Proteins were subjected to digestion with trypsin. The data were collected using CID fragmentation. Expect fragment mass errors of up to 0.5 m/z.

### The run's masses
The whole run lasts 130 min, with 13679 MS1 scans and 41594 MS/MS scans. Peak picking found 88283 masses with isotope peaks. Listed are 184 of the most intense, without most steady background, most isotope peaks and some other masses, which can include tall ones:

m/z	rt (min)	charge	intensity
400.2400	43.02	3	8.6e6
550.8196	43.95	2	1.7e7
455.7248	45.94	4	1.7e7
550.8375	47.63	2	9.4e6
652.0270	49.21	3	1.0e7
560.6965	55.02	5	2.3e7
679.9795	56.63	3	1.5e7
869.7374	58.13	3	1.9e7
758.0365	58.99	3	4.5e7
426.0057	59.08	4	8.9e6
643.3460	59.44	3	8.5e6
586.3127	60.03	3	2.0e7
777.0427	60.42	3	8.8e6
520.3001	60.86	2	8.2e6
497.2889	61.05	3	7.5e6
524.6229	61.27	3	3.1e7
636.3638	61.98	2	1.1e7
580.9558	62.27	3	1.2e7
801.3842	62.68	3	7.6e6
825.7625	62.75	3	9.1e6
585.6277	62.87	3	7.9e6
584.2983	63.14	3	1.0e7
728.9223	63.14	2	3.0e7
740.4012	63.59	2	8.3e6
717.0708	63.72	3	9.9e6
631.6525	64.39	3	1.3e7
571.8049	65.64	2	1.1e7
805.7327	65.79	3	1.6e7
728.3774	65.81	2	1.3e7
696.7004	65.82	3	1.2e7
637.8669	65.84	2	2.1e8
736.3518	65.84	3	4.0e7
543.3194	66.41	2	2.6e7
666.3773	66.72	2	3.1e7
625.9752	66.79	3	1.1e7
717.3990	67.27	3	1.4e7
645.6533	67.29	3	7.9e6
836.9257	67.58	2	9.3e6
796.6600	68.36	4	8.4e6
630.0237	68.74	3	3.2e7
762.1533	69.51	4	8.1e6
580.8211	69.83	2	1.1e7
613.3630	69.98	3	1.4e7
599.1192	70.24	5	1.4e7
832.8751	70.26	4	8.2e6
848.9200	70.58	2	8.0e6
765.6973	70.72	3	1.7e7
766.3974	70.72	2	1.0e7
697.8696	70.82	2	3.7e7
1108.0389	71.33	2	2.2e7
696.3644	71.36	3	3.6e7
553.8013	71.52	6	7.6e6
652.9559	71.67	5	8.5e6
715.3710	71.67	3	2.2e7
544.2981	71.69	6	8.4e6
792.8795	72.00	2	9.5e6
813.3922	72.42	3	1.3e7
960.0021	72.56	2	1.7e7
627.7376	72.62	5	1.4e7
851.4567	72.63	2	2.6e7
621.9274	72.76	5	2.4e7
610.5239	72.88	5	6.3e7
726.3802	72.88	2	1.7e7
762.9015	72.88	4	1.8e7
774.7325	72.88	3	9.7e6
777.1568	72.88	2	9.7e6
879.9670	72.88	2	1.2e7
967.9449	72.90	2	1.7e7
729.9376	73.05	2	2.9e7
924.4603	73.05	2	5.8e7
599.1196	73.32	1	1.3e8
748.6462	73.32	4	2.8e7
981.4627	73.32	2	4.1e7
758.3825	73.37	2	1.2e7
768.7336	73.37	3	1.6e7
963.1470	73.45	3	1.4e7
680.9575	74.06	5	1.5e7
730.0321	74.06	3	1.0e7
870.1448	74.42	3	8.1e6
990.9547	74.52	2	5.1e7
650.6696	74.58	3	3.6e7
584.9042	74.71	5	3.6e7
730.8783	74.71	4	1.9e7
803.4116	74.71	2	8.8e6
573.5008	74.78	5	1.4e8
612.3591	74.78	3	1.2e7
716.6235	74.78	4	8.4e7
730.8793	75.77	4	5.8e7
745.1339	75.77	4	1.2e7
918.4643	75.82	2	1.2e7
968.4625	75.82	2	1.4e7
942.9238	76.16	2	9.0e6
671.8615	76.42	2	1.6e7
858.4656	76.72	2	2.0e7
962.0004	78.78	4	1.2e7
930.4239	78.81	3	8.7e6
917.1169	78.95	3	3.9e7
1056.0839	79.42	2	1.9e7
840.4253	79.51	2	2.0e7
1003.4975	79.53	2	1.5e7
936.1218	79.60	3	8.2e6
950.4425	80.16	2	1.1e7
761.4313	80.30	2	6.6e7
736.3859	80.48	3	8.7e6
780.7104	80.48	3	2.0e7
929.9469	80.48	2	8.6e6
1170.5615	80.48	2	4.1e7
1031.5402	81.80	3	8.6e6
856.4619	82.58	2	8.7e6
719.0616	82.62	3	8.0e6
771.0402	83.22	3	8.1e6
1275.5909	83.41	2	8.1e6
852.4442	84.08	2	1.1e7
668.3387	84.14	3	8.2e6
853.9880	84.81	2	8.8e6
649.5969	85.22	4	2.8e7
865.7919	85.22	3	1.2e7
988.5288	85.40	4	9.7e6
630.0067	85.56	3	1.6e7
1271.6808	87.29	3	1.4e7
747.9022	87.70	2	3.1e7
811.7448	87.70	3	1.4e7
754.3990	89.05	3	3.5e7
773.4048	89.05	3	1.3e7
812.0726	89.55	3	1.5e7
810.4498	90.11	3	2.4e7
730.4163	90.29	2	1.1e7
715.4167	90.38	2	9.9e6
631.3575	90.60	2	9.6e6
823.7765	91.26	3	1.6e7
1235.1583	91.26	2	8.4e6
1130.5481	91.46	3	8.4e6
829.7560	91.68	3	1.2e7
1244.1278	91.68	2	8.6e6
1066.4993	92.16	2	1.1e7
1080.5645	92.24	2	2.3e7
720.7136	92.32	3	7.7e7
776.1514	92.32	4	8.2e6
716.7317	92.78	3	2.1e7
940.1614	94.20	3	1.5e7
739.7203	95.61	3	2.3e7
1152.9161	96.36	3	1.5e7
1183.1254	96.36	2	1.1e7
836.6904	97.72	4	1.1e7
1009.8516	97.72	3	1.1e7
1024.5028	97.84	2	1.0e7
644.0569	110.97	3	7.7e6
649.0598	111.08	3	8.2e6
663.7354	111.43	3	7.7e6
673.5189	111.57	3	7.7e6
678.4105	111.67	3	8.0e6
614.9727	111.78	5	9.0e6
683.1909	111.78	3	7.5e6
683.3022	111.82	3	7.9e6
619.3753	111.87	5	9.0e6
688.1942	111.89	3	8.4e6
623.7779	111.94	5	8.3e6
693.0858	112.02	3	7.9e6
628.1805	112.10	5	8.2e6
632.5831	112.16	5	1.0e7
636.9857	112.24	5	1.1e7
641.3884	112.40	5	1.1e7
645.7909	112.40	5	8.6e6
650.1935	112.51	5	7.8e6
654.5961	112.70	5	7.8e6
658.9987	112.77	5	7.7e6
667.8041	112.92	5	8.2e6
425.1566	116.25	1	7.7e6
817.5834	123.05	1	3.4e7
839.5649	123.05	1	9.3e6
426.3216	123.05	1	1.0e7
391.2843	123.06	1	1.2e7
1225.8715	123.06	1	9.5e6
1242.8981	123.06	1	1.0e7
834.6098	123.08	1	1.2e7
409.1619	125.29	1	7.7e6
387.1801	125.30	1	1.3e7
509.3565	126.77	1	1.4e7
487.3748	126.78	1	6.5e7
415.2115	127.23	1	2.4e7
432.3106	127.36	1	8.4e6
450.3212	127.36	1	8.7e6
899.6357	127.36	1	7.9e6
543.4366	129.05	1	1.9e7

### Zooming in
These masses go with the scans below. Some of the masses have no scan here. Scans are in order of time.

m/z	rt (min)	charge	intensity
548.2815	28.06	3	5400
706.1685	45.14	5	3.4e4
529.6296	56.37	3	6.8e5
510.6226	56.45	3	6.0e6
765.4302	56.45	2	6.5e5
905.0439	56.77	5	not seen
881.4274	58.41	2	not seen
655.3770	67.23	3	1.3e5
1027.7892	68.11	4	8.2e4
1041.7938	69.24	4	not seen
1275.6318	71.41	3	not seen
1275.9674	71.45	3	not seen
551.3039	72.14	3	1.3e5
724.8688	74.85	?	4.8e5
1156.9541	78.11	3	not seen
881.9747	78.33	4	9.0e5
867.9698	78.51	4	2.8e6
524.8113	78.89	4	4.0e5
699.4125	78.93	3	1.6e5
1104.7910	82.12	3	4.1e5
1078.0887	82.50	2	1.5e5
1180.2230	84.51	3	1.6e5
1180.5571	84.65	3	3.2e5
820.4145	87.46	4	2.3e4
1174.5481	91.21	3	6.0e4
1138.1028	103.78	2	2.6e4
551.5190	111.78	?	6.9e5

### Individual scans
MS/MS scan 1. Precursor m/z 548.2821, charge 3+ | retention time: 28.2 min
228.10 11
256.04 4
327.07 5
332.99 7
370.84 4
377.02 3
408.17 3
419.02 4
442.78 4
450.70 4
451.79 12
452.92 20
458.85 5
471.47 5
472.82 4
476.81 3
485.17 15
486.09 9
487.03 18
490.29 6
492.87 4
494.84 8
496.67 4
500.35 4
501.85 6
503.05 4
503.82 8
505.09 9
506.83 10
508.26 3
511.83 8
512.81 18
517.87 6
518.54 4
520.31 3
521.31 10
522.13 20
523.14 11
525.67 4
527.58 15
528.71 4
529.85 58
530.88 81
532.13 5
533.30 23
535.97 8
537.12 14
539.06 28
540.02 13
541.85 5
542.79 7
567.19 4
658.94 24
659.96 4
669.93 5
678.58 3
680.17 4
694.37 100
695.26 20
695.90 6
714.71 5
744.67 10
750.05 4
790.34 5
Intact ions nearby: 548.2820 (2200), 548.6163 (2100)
Interpreted peaks:
228.10 a2+
256.04 b2+
327.07 b3+
521.31 y9-H2O++
529.85 y9++
658.94 y12++
694.37 y13++
Sequence: (cam)-VVAGSLRGDSHSSWK (long shot, 35%)

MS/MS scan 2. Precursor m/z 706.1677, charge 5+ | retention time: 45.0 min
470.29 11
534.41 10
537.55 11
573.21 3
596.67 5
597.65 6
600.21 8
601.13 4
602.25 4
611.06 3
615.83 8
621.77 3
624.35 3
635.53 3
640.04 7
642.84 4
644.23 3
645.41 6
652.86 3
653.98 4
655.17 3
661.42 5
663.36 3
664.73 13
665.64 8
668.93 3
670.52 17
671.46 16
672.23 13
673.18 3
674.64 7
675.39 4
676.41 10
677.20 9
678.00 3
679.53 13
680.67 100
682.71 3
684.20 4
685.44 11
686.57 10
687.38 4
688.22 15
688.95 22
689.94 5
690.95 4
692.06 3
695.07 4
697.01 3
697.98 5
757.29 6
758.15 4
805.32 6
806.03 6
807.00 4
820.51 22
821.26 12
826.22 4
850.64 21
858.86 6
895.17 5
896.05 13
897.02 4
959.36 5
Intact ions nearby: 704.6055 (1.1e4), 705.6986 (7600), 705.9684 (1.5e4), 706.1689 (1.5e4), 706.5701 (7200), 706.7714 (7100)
Interpreted peaks: no assignments
Sequence: no peptide assigned

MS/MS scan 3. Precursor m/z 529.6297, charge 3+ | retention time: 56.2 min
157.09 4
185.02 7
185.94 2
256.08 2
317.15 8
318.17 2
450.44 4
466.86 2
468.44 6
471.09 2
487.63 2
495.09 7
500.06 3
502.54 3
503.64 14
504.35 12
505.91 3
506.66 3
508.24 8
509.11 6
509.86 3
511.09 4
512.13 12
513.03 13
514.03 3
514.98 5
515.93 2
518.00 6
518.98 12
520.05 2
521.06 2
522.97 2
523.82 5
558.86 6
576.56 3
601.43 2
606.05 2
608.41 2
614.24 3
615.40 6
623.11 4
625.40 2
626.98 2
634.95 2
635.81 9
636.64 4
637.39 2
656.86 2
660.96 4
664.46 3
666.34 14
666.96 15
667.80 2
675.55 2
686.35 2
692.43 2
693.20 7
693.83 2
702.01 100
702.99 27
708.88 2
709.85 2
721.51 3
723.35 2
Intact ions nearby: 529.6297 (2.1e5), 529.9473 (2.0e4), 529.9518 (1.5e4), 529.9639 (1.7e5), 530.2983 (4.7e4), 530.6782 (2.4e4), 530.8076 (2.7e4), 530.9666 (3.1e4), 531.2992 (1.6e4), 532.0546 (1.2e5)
Interpreted peaks: no assignments
Sequence: no confident match

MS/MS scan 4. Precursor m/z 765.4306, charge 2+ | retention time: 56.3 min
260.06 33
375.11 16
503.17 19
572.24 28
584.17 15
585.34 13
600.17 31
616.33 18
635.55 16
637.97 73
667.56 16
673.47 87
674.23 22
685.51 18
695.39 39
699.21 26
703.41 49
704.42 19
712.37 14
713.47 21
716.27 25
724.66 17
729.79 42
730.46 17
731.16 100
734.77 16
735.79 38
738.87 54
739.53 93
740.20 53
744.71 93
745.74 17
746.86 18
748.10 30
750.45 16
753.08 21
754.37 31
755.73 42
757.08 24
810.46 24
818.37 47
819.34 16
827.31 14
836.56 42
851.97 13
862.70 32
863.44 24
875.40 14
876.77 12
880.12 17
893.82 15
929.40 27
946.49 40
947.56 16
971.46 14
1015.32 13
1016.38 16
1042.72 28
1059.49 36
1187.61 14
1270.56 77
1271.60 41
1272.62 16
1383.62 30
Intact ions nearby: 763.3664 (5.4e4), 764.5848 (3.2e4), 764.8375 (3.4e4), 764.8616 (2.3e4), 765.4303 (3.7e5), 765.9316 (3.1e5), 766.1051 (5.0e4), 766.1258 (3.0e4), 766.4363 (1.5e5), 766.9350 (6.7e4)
Interpreted peaks:
260.06 y2+
375.11 y3+
503.17 y4+
584.17 b6+
616.33 y5+
637.97 y11++
673.47 y12++
703.41 y6+
704.42 y6+ isotope
712.37 b7+
729.79 y13++
818.37 y7+
819.34 y7+ isotope
827.31 b8+
929.40 y8-NH3+
946.49 y8+
947.56 y8+ isotope
1059.49 y9+
1187.61 y10+
1270.56 b12+
1271.60 b12+ isotope
1383.62 b13+
Sequence: ALASQLQDSLKDLK (near certain, 99%)

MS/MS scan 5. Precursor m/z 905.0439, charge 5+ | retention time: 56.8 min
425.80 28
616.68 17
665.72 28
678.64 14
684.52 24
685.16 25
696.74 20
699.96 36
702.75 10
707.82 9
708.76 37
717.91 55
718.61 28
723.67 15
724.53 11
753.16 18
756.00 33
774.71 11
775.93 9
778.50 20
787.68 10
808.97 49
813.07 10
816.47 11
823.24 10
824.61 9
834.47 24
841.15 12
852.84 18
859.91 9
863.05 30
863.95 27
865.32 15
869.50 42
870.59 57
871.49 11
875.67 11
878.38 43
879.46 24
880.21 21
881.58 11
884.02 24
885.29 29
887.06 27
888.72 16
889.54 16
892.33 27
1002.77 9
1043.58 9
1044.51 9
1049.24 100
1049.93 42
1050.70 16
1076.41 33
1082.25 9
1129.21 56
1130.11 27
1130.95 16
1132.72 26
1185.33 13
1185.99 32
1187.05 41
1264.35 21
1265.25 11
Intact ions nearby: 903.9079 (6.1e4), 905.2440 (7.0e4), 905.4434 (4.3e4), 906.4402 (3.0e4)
Interpreted peaks:
425.80 b7++
717.91 b20+++
808.97 b22+++
816.47 b15++
1049.24 y18++
1076.41 b20++
1129.21 y19++
1132.72 b21++
1185.99 y20++
Sequence: VERRPPDAGGC(cam)LHADTDM(ox)GVLC(cam)PTGC(cam)TLQQTLLNQERPIK picked at isotope +1 (likely, 70%)

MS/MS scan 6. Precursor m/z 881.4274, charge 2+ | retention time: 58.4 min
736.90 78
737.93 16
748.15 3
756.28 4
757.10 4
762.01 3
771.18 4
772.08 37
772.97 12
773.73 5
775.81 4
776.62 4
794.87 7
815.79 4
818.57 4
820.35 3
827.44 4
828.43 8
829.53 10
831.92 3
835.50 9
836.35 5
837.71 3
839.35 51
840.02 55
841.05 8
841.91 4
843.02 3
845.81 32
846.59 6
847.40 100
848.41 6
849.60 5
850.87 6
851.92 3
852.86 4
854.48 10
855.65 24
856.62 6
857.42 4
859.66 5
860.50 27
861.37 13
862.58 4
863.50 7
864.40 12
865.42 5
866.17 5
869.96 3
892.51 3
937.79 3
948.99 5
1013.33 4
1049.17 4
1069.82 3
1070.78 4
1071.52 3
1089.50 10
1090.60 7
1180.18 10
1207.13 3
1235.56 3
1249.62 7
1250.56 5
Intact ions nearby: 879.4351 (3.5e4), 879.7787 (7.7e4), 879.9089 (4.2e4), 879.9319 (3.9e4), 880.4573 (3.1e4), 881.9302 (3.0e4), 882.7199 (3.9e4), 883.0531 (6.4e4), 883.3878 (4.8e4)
Interpreted peaks:
860.50 y7-NH3+
861.37 y7-NH3+ isotope
1089.50 y9+
1090.60 y9+ isotope
1249.62 y10+
1250.56 y10+ isotope
Sequence: YSYVC(cam)PDLVKEFNK (toss-up, 60%)

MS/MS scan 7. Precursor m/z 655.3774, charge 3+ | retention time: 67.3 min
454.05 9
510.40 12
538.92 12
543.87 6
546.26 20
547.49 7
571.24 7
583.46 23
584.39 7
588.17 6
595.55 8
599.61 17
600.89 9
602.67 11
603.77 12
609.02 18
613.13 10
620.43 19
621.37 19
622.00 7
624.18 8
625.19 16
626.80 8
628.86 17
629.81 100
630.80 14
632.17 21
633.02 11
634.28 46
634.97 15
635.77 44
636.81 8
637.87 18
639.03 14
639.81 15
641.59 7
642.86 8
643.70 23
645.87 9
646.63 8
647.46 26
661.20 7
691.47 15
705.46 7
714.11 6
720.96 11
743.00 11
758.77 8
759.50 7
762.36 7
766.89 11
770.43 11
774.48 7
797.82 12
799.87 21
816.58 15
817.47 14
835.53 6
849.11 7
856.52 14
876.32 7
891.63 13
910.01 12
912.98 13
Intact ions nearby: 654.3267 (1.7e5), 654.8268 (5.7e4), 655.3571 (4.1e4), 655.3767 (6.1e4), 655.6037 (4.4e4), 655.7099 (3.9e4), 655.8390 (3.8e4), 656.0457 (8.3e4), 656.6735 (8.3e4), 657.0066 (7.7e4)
Interpreted peaks:
510.40 b9++
538.92 b10++
546.26 y5+
583.46 b5+
584.39 b5+ isotope
642.86 y12++
691.47 y13++
759.50 b7-H2O+
774.48 y7+
Sequence: RLTVLPPELGNLDLTGQK (near certain, 99%)

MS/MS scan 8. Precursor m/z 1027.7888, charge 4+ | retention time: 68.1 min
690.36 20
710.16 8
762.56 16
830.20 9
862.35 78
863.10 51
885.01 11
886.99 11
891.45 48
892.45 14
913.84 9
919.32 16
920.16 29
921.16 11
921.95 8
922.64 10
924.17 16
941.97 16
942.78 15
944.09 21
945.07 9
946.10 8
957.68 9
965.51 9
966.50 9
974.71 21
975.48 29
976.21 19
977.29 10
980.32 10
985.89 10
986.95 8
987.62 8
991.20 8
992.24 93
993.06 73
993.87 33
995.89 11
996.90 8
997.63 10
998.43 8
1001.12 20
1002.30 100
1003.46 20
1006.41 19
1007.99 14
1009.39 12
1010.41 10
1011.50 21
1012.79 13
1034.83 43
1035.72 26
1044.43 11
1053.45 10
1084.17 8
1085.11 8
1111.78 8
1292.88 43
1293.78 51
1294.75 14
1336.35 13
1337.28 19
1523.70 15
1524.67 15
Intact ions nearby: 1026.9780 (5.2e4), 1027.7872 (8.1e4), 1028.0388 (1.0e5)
Interpreted peaks:
690.36 y18+++
762.56 b15++
830.20 y14++ or y21+++
862.35 y22+++
944.09 y25+++
1034.83 y18++
1053.45 b9+
1084.17 y19++
1292.88 y22++
1336.35 y23++
1523.70 b15+
1524.67 b15+ isotope
Sequence: VLALYNQHNPGASASPC(cam)C(cam)VPQALEPLPIVYYVGRKPK picked at isotope +1 (very likely, 85%)

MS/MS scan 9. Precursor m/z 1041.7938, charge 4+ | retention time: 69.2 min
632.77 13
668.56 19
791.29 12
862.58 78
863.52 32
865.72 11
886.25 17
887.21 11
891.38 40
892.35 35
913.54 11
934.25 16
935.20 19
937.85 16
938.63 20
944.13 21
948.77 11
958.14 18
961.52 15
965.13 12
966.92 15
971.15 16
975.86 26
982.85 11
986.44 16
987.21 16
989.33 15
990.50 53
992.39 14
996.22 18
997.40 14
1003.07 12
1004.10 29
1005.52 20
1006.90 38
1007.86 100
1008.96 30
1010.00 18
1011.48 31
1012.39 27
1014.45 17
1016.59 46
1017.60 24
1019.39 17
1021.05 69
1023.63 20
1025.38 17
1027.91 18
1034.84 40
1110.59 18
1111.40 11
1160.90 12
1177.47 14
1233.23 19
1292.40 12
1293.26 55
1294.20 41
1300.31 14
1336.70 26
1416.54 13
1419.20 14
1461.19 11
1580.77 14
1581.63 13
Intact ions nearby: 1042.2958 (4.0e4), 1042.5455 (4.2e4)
Interpreted peaks: no assignments
Sequence: unidentified

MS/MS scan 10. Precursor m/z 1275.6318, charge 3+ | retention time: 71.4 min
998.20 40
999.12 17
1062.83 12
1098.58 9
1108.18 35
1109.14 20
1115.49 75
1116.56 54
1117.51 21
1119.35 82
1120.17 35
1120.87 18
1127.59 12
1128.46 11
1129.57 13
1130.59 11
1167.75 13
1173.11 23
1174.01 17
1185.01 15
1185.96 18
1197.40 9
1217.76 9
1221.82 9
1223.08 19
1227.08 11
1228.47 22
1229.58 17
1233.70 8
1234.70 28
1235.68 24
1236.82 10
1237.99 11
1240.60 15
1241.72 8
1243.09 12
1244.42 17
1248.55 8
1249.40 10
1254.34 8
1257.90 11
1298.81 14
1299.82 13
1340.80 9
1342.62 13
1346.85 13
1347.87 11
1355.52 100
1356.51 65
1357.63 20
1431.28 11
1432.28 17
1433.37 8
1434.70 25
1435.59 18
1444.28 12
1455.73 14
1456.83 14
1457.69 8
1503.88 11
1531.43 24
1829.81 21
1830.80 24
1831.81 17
Interpreted peaks:
998.20 y19++
1062.83 y20++
1115.49 y11+
1116.56 y11+ isotope
1119.35 b21-H2O++
1185.01 b22++
1228.47 y12+
1229.58 y12+ isotope
1234.70 b23++
1298.81 b24++
1355.52 b25++
1455.73 y14+
1456.83 y14+ isotope
1829.81 b17+
1830.80 b17+ isotope
Sequence: DGLGQSSERELTQEVAEPEEAIVQIPQAGGENTITK picked at isotope +1 (toss-up, 40%); DGLGQSSERELTQEVAEPEEAIVQIPQAGGEN(deam)TITK (long shot, 5%); DGLGQSSERELTQEVAEPEEAIVQIPQ(deam)AGGENTITK (long shot, 5%)

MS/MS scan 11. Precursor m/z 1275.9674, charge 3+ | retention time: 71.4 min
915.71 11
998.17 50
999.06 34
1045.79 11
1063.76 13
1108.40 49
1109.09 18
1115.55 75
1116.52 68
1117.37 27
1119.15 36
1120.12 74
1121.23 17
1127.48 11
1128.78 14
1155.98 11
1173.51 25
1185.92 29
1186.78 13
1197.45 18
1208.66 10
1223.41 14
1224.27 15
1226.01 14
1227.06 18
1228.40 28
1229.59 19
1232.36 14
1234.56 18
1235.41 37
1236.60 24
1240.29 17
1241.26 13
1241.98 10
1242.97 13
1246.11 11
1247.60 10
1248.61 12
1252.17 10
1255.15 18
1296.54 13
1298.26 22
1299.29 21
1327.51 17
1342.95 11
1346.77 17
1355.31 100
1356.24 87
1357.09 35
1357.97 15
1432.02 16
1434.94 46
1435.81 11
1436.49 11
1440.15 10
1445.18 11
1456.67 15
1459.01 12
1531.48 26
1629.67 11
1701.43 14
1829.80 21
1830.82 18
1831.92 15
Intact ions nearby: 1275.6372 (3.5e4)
Interpreted peaks:
915.71 b17++
998.17 y19++
1115.55 y11+
1128.78 b21++
1234.56 b23++
1355.31 b25++
1629.67 b15+
1829.80 b17+
1830.82 b17+ isotope
Sequence: DGLGQSSERELTQEVAEPEEAIVQIPQAGGENTITK picked at isotope +2 (toss-up, 45%); DGLGQSSERELTQEVAEPEEAIVQIPQAGGEN(deam)TITK picked at isotope +1 (long shot, 10%)

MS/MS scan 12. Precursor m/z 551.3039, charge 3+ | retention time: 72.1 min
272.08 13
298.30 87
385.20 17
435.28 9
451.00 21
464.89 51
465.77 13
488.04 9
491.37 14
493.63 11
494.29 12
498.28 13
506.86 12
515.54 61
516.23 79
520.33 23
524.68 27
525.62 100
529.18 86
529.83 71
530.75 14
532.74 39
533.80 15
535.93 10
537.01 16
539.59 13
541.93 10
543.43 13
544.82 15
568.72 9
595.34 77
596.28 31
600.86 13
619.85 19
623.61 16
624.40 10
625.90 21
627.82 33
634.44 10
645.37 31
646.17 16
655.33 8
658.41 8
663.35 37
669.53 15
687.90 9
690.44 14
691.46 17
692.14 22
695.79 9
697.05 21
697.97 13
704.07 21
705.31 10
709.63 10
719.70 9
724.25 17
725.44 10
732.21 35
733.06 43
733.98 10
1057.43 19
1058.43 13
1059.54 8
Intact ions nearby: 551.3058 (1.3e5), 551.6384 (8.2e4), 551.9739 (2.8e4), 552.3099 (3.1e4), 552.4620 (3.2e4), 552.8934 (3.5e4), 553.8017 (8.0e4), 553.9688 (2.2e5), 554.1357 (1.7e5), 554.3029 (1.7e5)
Interpreted peaks:
272.08 y2+
298.30 y5++
385.20 y3+
464.89 b8++
498.28 y4+
520.33 b5+ or b9-H2O++
529.18 b9++
595.34 y5+
596.28 y5+ isotope
623.61 y10++
634.44 b11++
697.05 y11++
724.25 y6+
725.44 y6+ isotope
732.21 y12++
1057.43 b9+
1058.43 b9+ isotope
Sequence: GMAFLH(cam)TLEPLIPR (likely, 70%)

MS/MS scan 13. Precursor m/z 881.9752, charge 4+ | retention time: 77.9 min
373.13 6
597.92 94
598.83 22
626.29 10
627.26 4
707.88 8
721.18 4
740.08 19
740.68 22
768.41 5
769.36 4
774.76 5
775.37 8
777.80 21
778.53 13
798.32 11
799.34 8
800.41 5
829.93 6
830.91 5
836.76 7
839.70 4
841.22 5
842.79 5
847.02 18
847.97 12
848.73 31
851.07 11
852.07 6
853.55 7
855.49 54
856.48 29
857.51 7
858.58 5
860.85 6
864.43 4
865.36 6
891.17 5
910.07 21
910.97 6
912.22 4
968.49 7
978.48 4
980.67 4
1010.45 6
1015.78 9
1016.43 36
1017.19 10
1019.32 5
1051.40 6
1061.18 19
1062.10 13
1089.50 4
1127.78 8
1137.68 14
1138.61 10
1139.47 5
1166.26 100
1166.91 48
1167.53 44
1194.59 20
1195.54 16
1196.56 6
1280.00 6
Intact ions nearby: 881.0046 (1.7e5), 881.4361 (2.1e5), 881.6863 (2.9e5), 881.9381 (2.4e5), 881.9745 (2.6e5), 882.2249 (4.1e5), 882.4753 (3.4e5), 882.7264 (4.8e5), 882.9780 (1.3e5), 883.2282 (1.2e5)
Interpreted peaks: no assignments
Sequence: no peptide assigned

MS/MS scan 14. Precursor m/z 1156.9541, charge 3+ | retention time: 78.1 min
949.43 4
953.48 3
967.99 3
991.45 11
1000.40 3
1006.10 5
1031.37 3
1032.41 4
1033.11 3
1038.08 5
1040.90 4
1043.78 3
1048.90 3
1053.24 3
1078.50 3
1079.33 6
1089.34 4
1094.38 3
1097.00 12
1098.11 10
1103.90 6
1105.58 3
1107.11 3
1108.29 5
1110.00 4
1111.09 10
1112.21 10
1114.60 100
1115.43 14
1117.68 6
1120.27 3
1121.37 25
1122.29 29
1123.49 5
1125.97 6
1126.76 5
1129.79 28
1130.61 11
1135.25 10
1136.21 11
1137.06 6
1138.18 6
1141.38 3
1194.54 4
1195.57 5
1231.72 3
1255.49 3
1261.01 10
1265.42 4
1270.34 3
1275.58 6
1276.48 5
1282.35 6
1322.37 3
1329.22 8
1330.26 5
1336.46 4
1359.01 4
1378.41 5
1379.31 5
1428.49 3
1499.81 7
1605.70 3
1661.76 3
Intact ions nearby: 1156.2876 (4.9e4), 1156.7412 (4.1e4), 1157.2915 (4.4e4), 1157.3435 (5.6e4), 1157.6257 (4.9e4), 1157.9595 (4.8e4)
Interpreted peaks: no assignments
Sequence: no confident match

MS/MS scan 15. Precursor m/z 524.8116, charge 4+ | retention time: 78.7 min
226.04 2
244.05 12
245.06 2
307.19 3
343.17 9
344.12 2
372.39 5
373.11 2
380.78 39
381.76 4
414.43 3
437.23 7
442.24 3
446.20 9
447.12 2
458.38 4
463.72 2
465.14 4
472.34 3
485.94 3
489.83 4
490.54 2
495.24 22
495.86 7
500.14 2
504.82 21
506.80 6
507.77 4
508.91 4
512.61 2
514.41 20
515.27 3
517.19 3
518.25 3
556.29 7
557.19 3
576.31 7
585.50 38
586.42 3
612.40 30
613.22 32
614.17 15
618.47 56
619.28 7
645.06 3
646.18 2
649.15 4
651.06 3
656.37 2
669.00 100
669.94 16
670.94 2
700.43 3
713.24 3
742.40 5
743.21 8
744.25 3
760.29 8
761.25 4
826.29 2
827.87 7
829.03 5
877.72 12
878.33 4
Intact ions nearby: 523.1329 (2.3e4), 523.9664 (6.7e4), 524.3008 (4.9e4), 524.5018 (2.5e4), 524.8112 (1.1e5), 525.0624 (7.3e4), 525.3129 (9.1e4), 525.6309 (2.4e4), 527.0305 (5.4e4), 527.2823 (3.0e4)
Interpreted peaks:
226.04 y2-H2O+
244.05 y2+
343.17 y3+
380.78 y7++
442.24 y4+
446.20 b13+++
495.24 b14+++
514.41 b15+++
556.29 y5+
557.19 y5+ isotope
585.50 b17+++
612.40 b12++
613.22 y6+
614.17 y6+ isotope
618.47 b18+++
669.00 b13++
760.29 y7+
761.25 y7+ isotope
827.87 b16++
877.72 b17++
Sequence: IGDKDVGRIVIGLFGNVVPK (near certain, 99%)

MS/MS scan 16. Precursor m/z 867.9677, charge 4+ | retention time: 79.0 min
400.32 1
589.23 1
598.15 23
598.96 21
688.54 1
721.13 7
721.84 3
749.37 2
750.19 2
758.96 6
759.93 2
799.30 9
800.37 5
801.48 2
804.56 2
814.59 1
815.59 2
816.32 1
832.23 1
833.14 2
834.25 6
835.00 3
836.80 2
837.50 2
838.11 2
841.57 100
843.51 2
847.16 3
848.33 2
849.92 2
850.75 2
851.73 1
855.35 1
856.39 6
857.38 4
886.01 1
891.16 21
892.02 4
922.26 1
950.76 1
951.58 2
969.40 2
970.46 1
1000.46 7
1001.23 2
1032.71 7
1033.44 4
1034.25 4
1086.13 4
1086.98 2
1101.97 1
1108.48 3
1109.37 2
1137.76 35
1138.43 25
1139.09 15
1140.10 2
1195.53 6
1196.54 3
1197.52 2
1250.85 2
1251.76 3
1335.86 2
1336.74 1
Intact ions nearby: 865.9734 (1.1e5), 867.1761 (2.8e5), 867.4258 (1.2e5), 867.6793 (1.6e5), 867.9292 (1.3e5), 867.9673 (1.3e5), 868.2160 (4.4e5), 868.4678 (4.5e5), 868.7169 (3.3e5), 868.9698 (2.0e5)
Interpreted peaks:
598.15 y11++
799.30 y7+
800.37 y7+ isotope
841.57 y15++
856.39 y8+
857.38 y8+ isotope
891.16 b25+++
1137.76 b21++
1138.43 y31+++
1195.53 y11+
1196.54 y11+ isotope
1250.85 b23++
Sequence: GENLSLVVHGPGDIRLENYPIPELGPN(deam)DVLLK (likely, 75%)

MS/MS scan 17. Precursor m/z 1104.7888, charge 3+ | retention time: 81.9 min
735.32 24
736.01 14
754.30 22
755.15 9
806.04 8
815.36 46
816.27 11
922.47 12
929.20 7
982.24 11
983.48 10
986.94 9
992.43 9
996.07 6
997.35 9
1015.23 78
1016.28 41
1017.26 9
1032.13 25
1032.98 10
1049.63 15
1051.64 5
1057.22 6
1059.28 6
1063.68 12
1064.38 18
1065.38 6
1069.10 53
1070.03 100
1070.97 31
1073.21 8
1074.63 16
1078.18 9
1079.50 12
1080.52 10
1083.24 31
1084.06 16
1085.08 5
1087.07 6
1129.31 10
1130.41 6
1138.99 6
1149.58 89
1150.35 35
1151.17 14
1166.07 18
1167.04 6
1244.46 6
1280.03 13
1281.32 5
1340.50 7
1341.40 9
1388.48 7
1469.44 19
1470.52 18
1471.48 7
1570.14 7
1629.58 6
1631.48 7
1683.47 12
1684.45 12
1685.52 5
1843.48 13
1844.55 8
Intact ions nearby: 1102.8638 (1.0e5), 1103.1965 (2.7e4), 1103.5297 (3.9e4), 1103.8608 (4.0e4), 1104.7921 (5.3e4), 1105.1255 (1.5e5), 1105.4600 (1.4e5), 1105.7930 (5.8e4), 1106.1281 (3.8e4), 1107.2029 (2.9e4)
Interpreted peaks: no assignments
Sequence: no confident match

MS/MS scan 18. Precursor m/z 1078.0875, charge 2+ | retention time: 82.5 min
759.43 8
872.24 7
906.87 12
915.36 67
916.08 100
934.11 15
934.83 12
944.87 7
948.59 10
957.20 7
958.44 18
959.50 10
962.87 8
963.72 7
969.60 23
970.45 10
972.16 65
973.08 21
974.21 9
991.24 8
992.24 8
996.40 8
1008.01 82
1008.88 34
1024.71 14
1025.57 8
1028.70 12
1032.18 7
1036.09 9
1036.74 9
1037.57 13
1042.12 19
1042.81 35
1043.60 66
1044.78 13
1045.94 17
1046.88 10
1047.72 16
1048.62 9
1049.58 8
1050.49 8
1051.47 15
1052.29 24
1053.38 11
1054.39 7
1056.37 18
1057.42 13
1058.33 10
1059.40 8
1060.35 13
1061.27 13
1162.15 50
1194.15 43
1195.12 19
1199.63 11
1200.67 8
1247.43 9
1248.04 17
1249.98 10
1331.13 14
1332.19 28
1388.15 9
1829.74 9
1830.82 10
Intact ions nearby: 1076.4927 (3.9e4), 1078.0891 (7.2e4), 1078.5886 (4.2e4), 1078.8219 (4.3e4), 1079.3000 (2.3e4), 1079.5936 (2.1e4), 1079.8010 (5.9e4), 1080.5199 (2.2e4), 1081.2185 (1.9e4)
Interpreted peaks:
759.43 y6+
915.36 y16++
948.59 b17++
958.44 y8+
959.50 y8+ isotope
972.16 y17++
1051.47 b10-H2O+
1199.63 y10+
1200.67 y10+ isotope
1829.74 y16+
1830.82 y16+ isotope
Sequence: LVLPSGMEELQAQLEKELK (very likely, 90%)

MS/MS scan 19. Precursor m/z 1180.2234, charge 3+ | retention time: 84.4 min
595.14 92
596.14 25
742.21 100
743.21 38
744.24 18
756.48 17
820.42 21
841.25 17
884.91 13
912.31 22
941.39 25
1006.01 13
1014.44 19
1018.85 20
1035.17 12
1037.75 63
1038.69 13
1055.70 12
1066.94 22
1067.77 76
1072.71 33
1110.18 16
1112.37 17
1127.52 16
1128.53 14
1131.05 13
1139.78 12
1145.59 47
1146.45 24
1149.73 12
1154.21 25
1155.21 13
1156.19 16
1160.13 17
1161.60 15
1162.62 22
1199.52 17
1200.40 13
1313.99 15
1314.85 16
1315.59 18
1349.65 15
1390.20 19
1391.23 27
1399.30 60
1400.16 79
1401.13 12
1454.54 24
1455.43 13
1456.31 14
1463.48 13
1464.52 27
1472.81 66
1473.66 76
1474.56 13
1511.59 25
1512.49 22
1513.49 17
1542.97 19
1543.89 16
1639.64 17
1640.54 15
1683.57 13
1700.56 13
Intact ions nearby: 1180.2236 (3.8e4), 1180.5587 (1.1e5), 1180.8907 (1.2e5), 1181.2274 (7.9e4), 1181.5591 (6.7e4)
Interpreted peaks:
595.14 y4+
596.14 y4+ isotope
742.21 y5+
743.21 y5+ isotope
756.48 y14++
820.42 y15++
841.25 y6+
912.31 y7+
941.39 b16-H2O++
1014.44 b17++
1112.37 y9+
1161.60 b21-H2O++ or y21-H2O++
1199.52 y10+ or b10+
1313.99 b24++
1349.65 b25++
1390.20 b26-H2O++
1399.30 b26++
1454.54 y13+
1455.43 y13+ isotope
1472.81 b27++
1473.66 b12+
1474.56 b12+ isotope
1511.59 y14+
1512.49 y14+ isotope
1639.64 y15+
1640.54 y15+ isotope
Sequence: QHTVVDDAWFC(cam)NLITVQGPGTSAEAVFPC(cam)YR (very likely, 90%)

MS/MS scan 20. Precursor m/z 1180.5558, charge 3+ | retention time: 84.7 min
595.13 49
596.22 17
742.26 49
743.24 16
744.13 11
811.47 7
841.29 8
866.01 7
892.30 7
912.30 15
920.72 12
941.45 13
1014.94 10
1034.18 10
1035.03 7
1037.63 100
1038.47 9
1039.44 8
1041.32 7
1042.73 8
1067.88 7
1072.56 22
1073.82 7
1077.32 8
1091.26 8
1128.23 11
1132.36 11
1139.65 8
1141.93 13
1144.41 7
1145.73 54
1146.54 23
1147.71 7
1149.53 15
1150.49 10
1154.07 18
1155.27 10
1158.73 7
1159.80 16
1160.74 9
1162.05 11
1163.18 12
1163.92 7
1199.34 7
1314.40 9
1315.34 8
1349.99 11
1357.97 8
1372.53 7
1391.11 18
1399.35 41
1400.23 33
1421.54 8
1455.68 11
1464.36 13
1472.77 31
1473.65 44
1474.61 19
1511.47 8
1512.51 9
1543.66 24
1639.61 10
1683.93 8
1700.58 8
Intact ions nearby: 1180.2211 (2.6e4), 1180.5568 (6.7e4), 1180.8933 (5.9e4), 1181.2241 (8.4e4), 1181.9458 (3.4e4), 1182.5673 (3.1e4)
Interpreted peaks:
595.13 y4+
596.22 y4+ isotope
742.26 y5+
743.24 y5+ isotope
811.47 y15-H2O++
841.29 y6+
912.30 y7+
920.72 y17++
941.45 b16-H2O++
1014.94 b17++
1041.32 y8+
1042.73 b18++
1091.26 b19++
1314.40 b24++
1349.99 b25++
1372.53 y24++
1399.35 b26++
1472.77 b27++
1473.65 b12+
1474.61 b12+ isotope
1511.47 y14+
1639.61 y15+
Sequence: QHTVVDDAWFC(cam)NLITVQGPGTSAEAVFPC(cam)YR picked at isotope +1 (very likely, 90%)

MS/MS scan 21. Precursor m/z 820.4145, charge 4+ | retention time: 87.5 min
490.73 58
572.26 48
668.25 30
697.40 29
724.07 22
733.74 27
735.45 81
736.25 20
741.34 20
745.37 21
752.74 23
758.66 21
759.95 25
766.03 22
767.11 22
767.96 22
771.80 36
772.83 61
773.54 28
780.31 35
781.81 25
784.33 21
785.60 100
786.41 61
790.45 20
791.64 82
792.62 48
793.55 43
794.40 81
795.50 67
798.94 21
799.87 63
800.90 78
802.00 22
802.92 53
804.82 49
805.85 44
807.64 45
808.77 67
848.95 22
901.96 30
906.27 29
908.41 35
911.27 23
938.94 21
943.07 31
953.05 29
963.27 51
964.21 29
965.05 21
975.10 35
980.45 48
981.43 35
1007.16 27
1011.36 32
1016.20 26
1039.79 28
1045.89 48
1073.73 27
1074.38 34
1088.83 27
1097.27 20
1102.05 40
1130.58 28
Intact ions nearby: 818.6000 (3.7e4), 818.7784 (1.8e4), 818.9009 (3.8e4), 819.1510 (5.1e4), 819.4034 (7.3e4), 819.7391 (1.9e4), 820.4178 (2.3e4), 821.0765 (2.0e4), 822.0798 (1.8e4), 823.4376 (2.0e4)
Interpreted peaks: no assignments
Sequence: unassigned

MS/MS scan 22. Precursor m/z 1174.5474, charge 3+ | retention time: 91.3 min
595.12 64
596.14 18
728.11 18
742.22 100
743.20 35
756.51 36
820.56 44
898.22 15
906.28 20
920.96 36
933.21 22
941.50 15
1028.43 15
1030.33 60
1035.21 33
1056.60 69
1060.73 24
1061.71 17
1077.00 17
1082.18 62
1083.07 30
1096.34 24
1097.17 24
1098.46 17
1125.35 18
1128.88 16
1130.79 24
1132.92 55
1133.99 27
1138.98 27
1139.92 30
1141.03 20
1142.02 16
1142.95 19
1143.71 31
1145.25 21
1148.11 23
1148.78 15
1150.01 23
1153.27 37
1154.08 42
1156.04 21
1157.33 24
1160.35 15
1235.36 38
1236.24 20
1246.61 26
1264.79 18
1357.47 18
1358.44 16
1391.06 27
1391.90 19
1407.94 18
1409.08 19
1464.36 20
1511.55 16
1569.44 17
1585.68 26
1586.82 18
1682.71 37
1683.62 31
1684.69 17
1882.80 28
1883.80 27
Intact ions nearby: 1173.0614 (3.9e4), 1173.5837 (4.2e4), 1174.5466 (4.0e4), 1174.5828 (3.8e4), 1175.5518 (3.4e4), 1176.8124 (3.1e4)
Against scan 19, the neutral mass is about 17.03 Da lighter. Shared peaks include that scan's y4+, y5+, y14+, y14++ and y15++. Shifted by that mass, divided by the ion's charge: scan 19's b26++ to 1391.06, b27++ to 1464.36.
Interpreted peaks:
595.12 y4+
596.14 y4+ isotope
742.22 y5+
743.20 y5+ isotope
756.51 y14++
820.56 y15++
1357.47 y12+
1358.44 y12+ isotope
1391.06 b26++
1464.36 b27++
1511.55 y14+
1569.44 b13+
1682.71 b14+
1683.62 b14+ isotope
1882.80 b16+
1883.80 b16+ isotope
Sequence: (pyro)-QHTVVDDAWFC(cam)NLITVQGPGTSAEAVFPC(cam)YR (very likely, 90%)

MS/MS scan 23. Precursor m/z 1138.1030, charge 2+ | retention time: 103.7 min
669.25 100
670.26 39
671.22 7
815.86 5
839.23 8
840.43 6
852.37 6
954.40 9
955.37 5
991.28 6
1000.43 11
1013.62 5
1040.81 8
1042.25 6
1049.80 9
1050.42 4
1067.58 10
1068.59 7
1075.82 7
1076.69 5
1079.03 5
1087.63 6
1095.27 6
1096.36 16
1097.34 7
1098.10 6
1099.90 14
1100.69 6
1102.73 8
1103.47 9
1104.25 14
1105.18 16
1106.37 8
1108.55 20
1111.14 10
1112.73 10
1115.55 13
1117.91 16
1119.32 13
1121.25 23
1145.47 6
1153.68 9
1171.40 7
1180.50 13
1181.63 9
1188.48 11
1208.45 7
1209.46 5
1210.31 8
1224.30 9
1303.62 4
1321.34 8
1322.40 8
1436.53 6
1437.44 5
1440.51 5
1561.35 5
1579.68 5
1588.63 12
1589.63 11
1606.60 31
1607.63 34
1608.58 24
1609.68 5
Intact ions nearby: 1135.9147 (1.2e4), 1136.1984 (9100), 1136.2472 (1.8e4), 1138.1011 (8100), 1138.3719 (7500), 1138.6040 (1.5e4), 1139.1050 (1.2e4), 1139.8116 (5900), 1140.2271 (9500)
Interpreted peaks:
669.25 y6+
670.26 y6+ isotope
839.23 y8+
954.40 y9+
955.37 y9+ isotope
1050.42 y10-NH3+
1067.58 y10+
1068.59 y10+ isotope
1095.27 b10+
1180.50 y11+
1181.63 y11+ isotope
1208.45 b11+
1209.46 b11+ isotope
1303.62 b12-H2O+
1321.34 b12+
1322.40 b12+ isotope
1436.53 b13+
1437.44 b13+ isotope
1588.63 b15-H2O+
1606.60 b15+
1607.63 b15+ isotope
Sequence: N(deam)GSLFEADFILLDGIPANVIR (very likely, 85%)

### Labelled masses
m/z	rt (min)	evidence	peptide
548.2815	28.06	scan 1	(cam)-VVAGSLRGDSHSSWK (only a guess)
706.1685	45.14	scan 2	unknown
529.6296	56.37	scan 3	unknown
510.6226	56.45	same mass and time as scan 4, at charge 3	ALASQLQDSLKDLK
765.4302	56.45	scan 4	ALASQLQDSLKDLK
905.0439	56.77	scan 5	VERRPPDAGGC(cam)LHADTDM(ox)GVLC(cam)PTGC(cam)TLQQTLLNQERPIK picked at isotope +1 (uncertain)
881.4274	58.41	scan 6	YSYVC(cam)PDLVKEFNK (uncertain)
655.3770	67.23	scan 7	RLTVLPPELGNLDLTGQK
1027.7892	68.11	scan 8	VLALYNQHNPGASASPC(cam)C(cam)VPQALEPLPIVYYVGRKPK picked at isotope +1
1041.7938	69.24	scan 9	unknown
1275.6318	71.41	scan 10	DGLGQSSERELTQEVAEPEEAIVQIPQAGGENTITK picked at isotope +1 (only a guess)
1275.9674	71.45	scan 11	DGLGQSSERELTQEVAEPEEAIVQIPQAGGENTITK picked at isotope +2 (only a guess)
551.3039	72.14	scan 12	GMAFLH(cam)TLEPLIPR (uncertain)
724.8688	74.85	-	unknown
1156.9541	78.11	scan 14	unknown
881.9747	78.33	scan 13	unknown
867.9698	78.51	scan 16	GENLSLVVHGPGDIRLENYPIPELGPN(deam)DVLLK (uncertain)
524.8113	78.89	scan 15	IGDKDVGRIVIGLFGNVVPK
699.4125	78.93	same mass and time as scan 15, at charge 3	IGDKDVGRIVIGLFGNVVPK
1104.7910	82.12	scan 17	unknown
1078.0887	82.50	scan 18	LVLPSGMEELQAQLEKELK
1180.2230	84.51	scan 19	QHTVVDDAWFC(cam)NLITVQGPGTSAEAVFPC(cam)YR
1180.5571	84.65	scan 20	QHTVVDDAWFC(cam)NLITVQGPGTSAEAVFPC(cam)YR picked at isotope +1
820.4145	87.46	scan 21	unknown
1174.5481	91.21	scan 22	(pyro)-QHTVVDDAWFC(cam)NLITVQGPGTSAEAVFPC(cam)YR
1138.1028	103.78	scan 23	N(deam)GSLFEADFILLDGIPANVIR
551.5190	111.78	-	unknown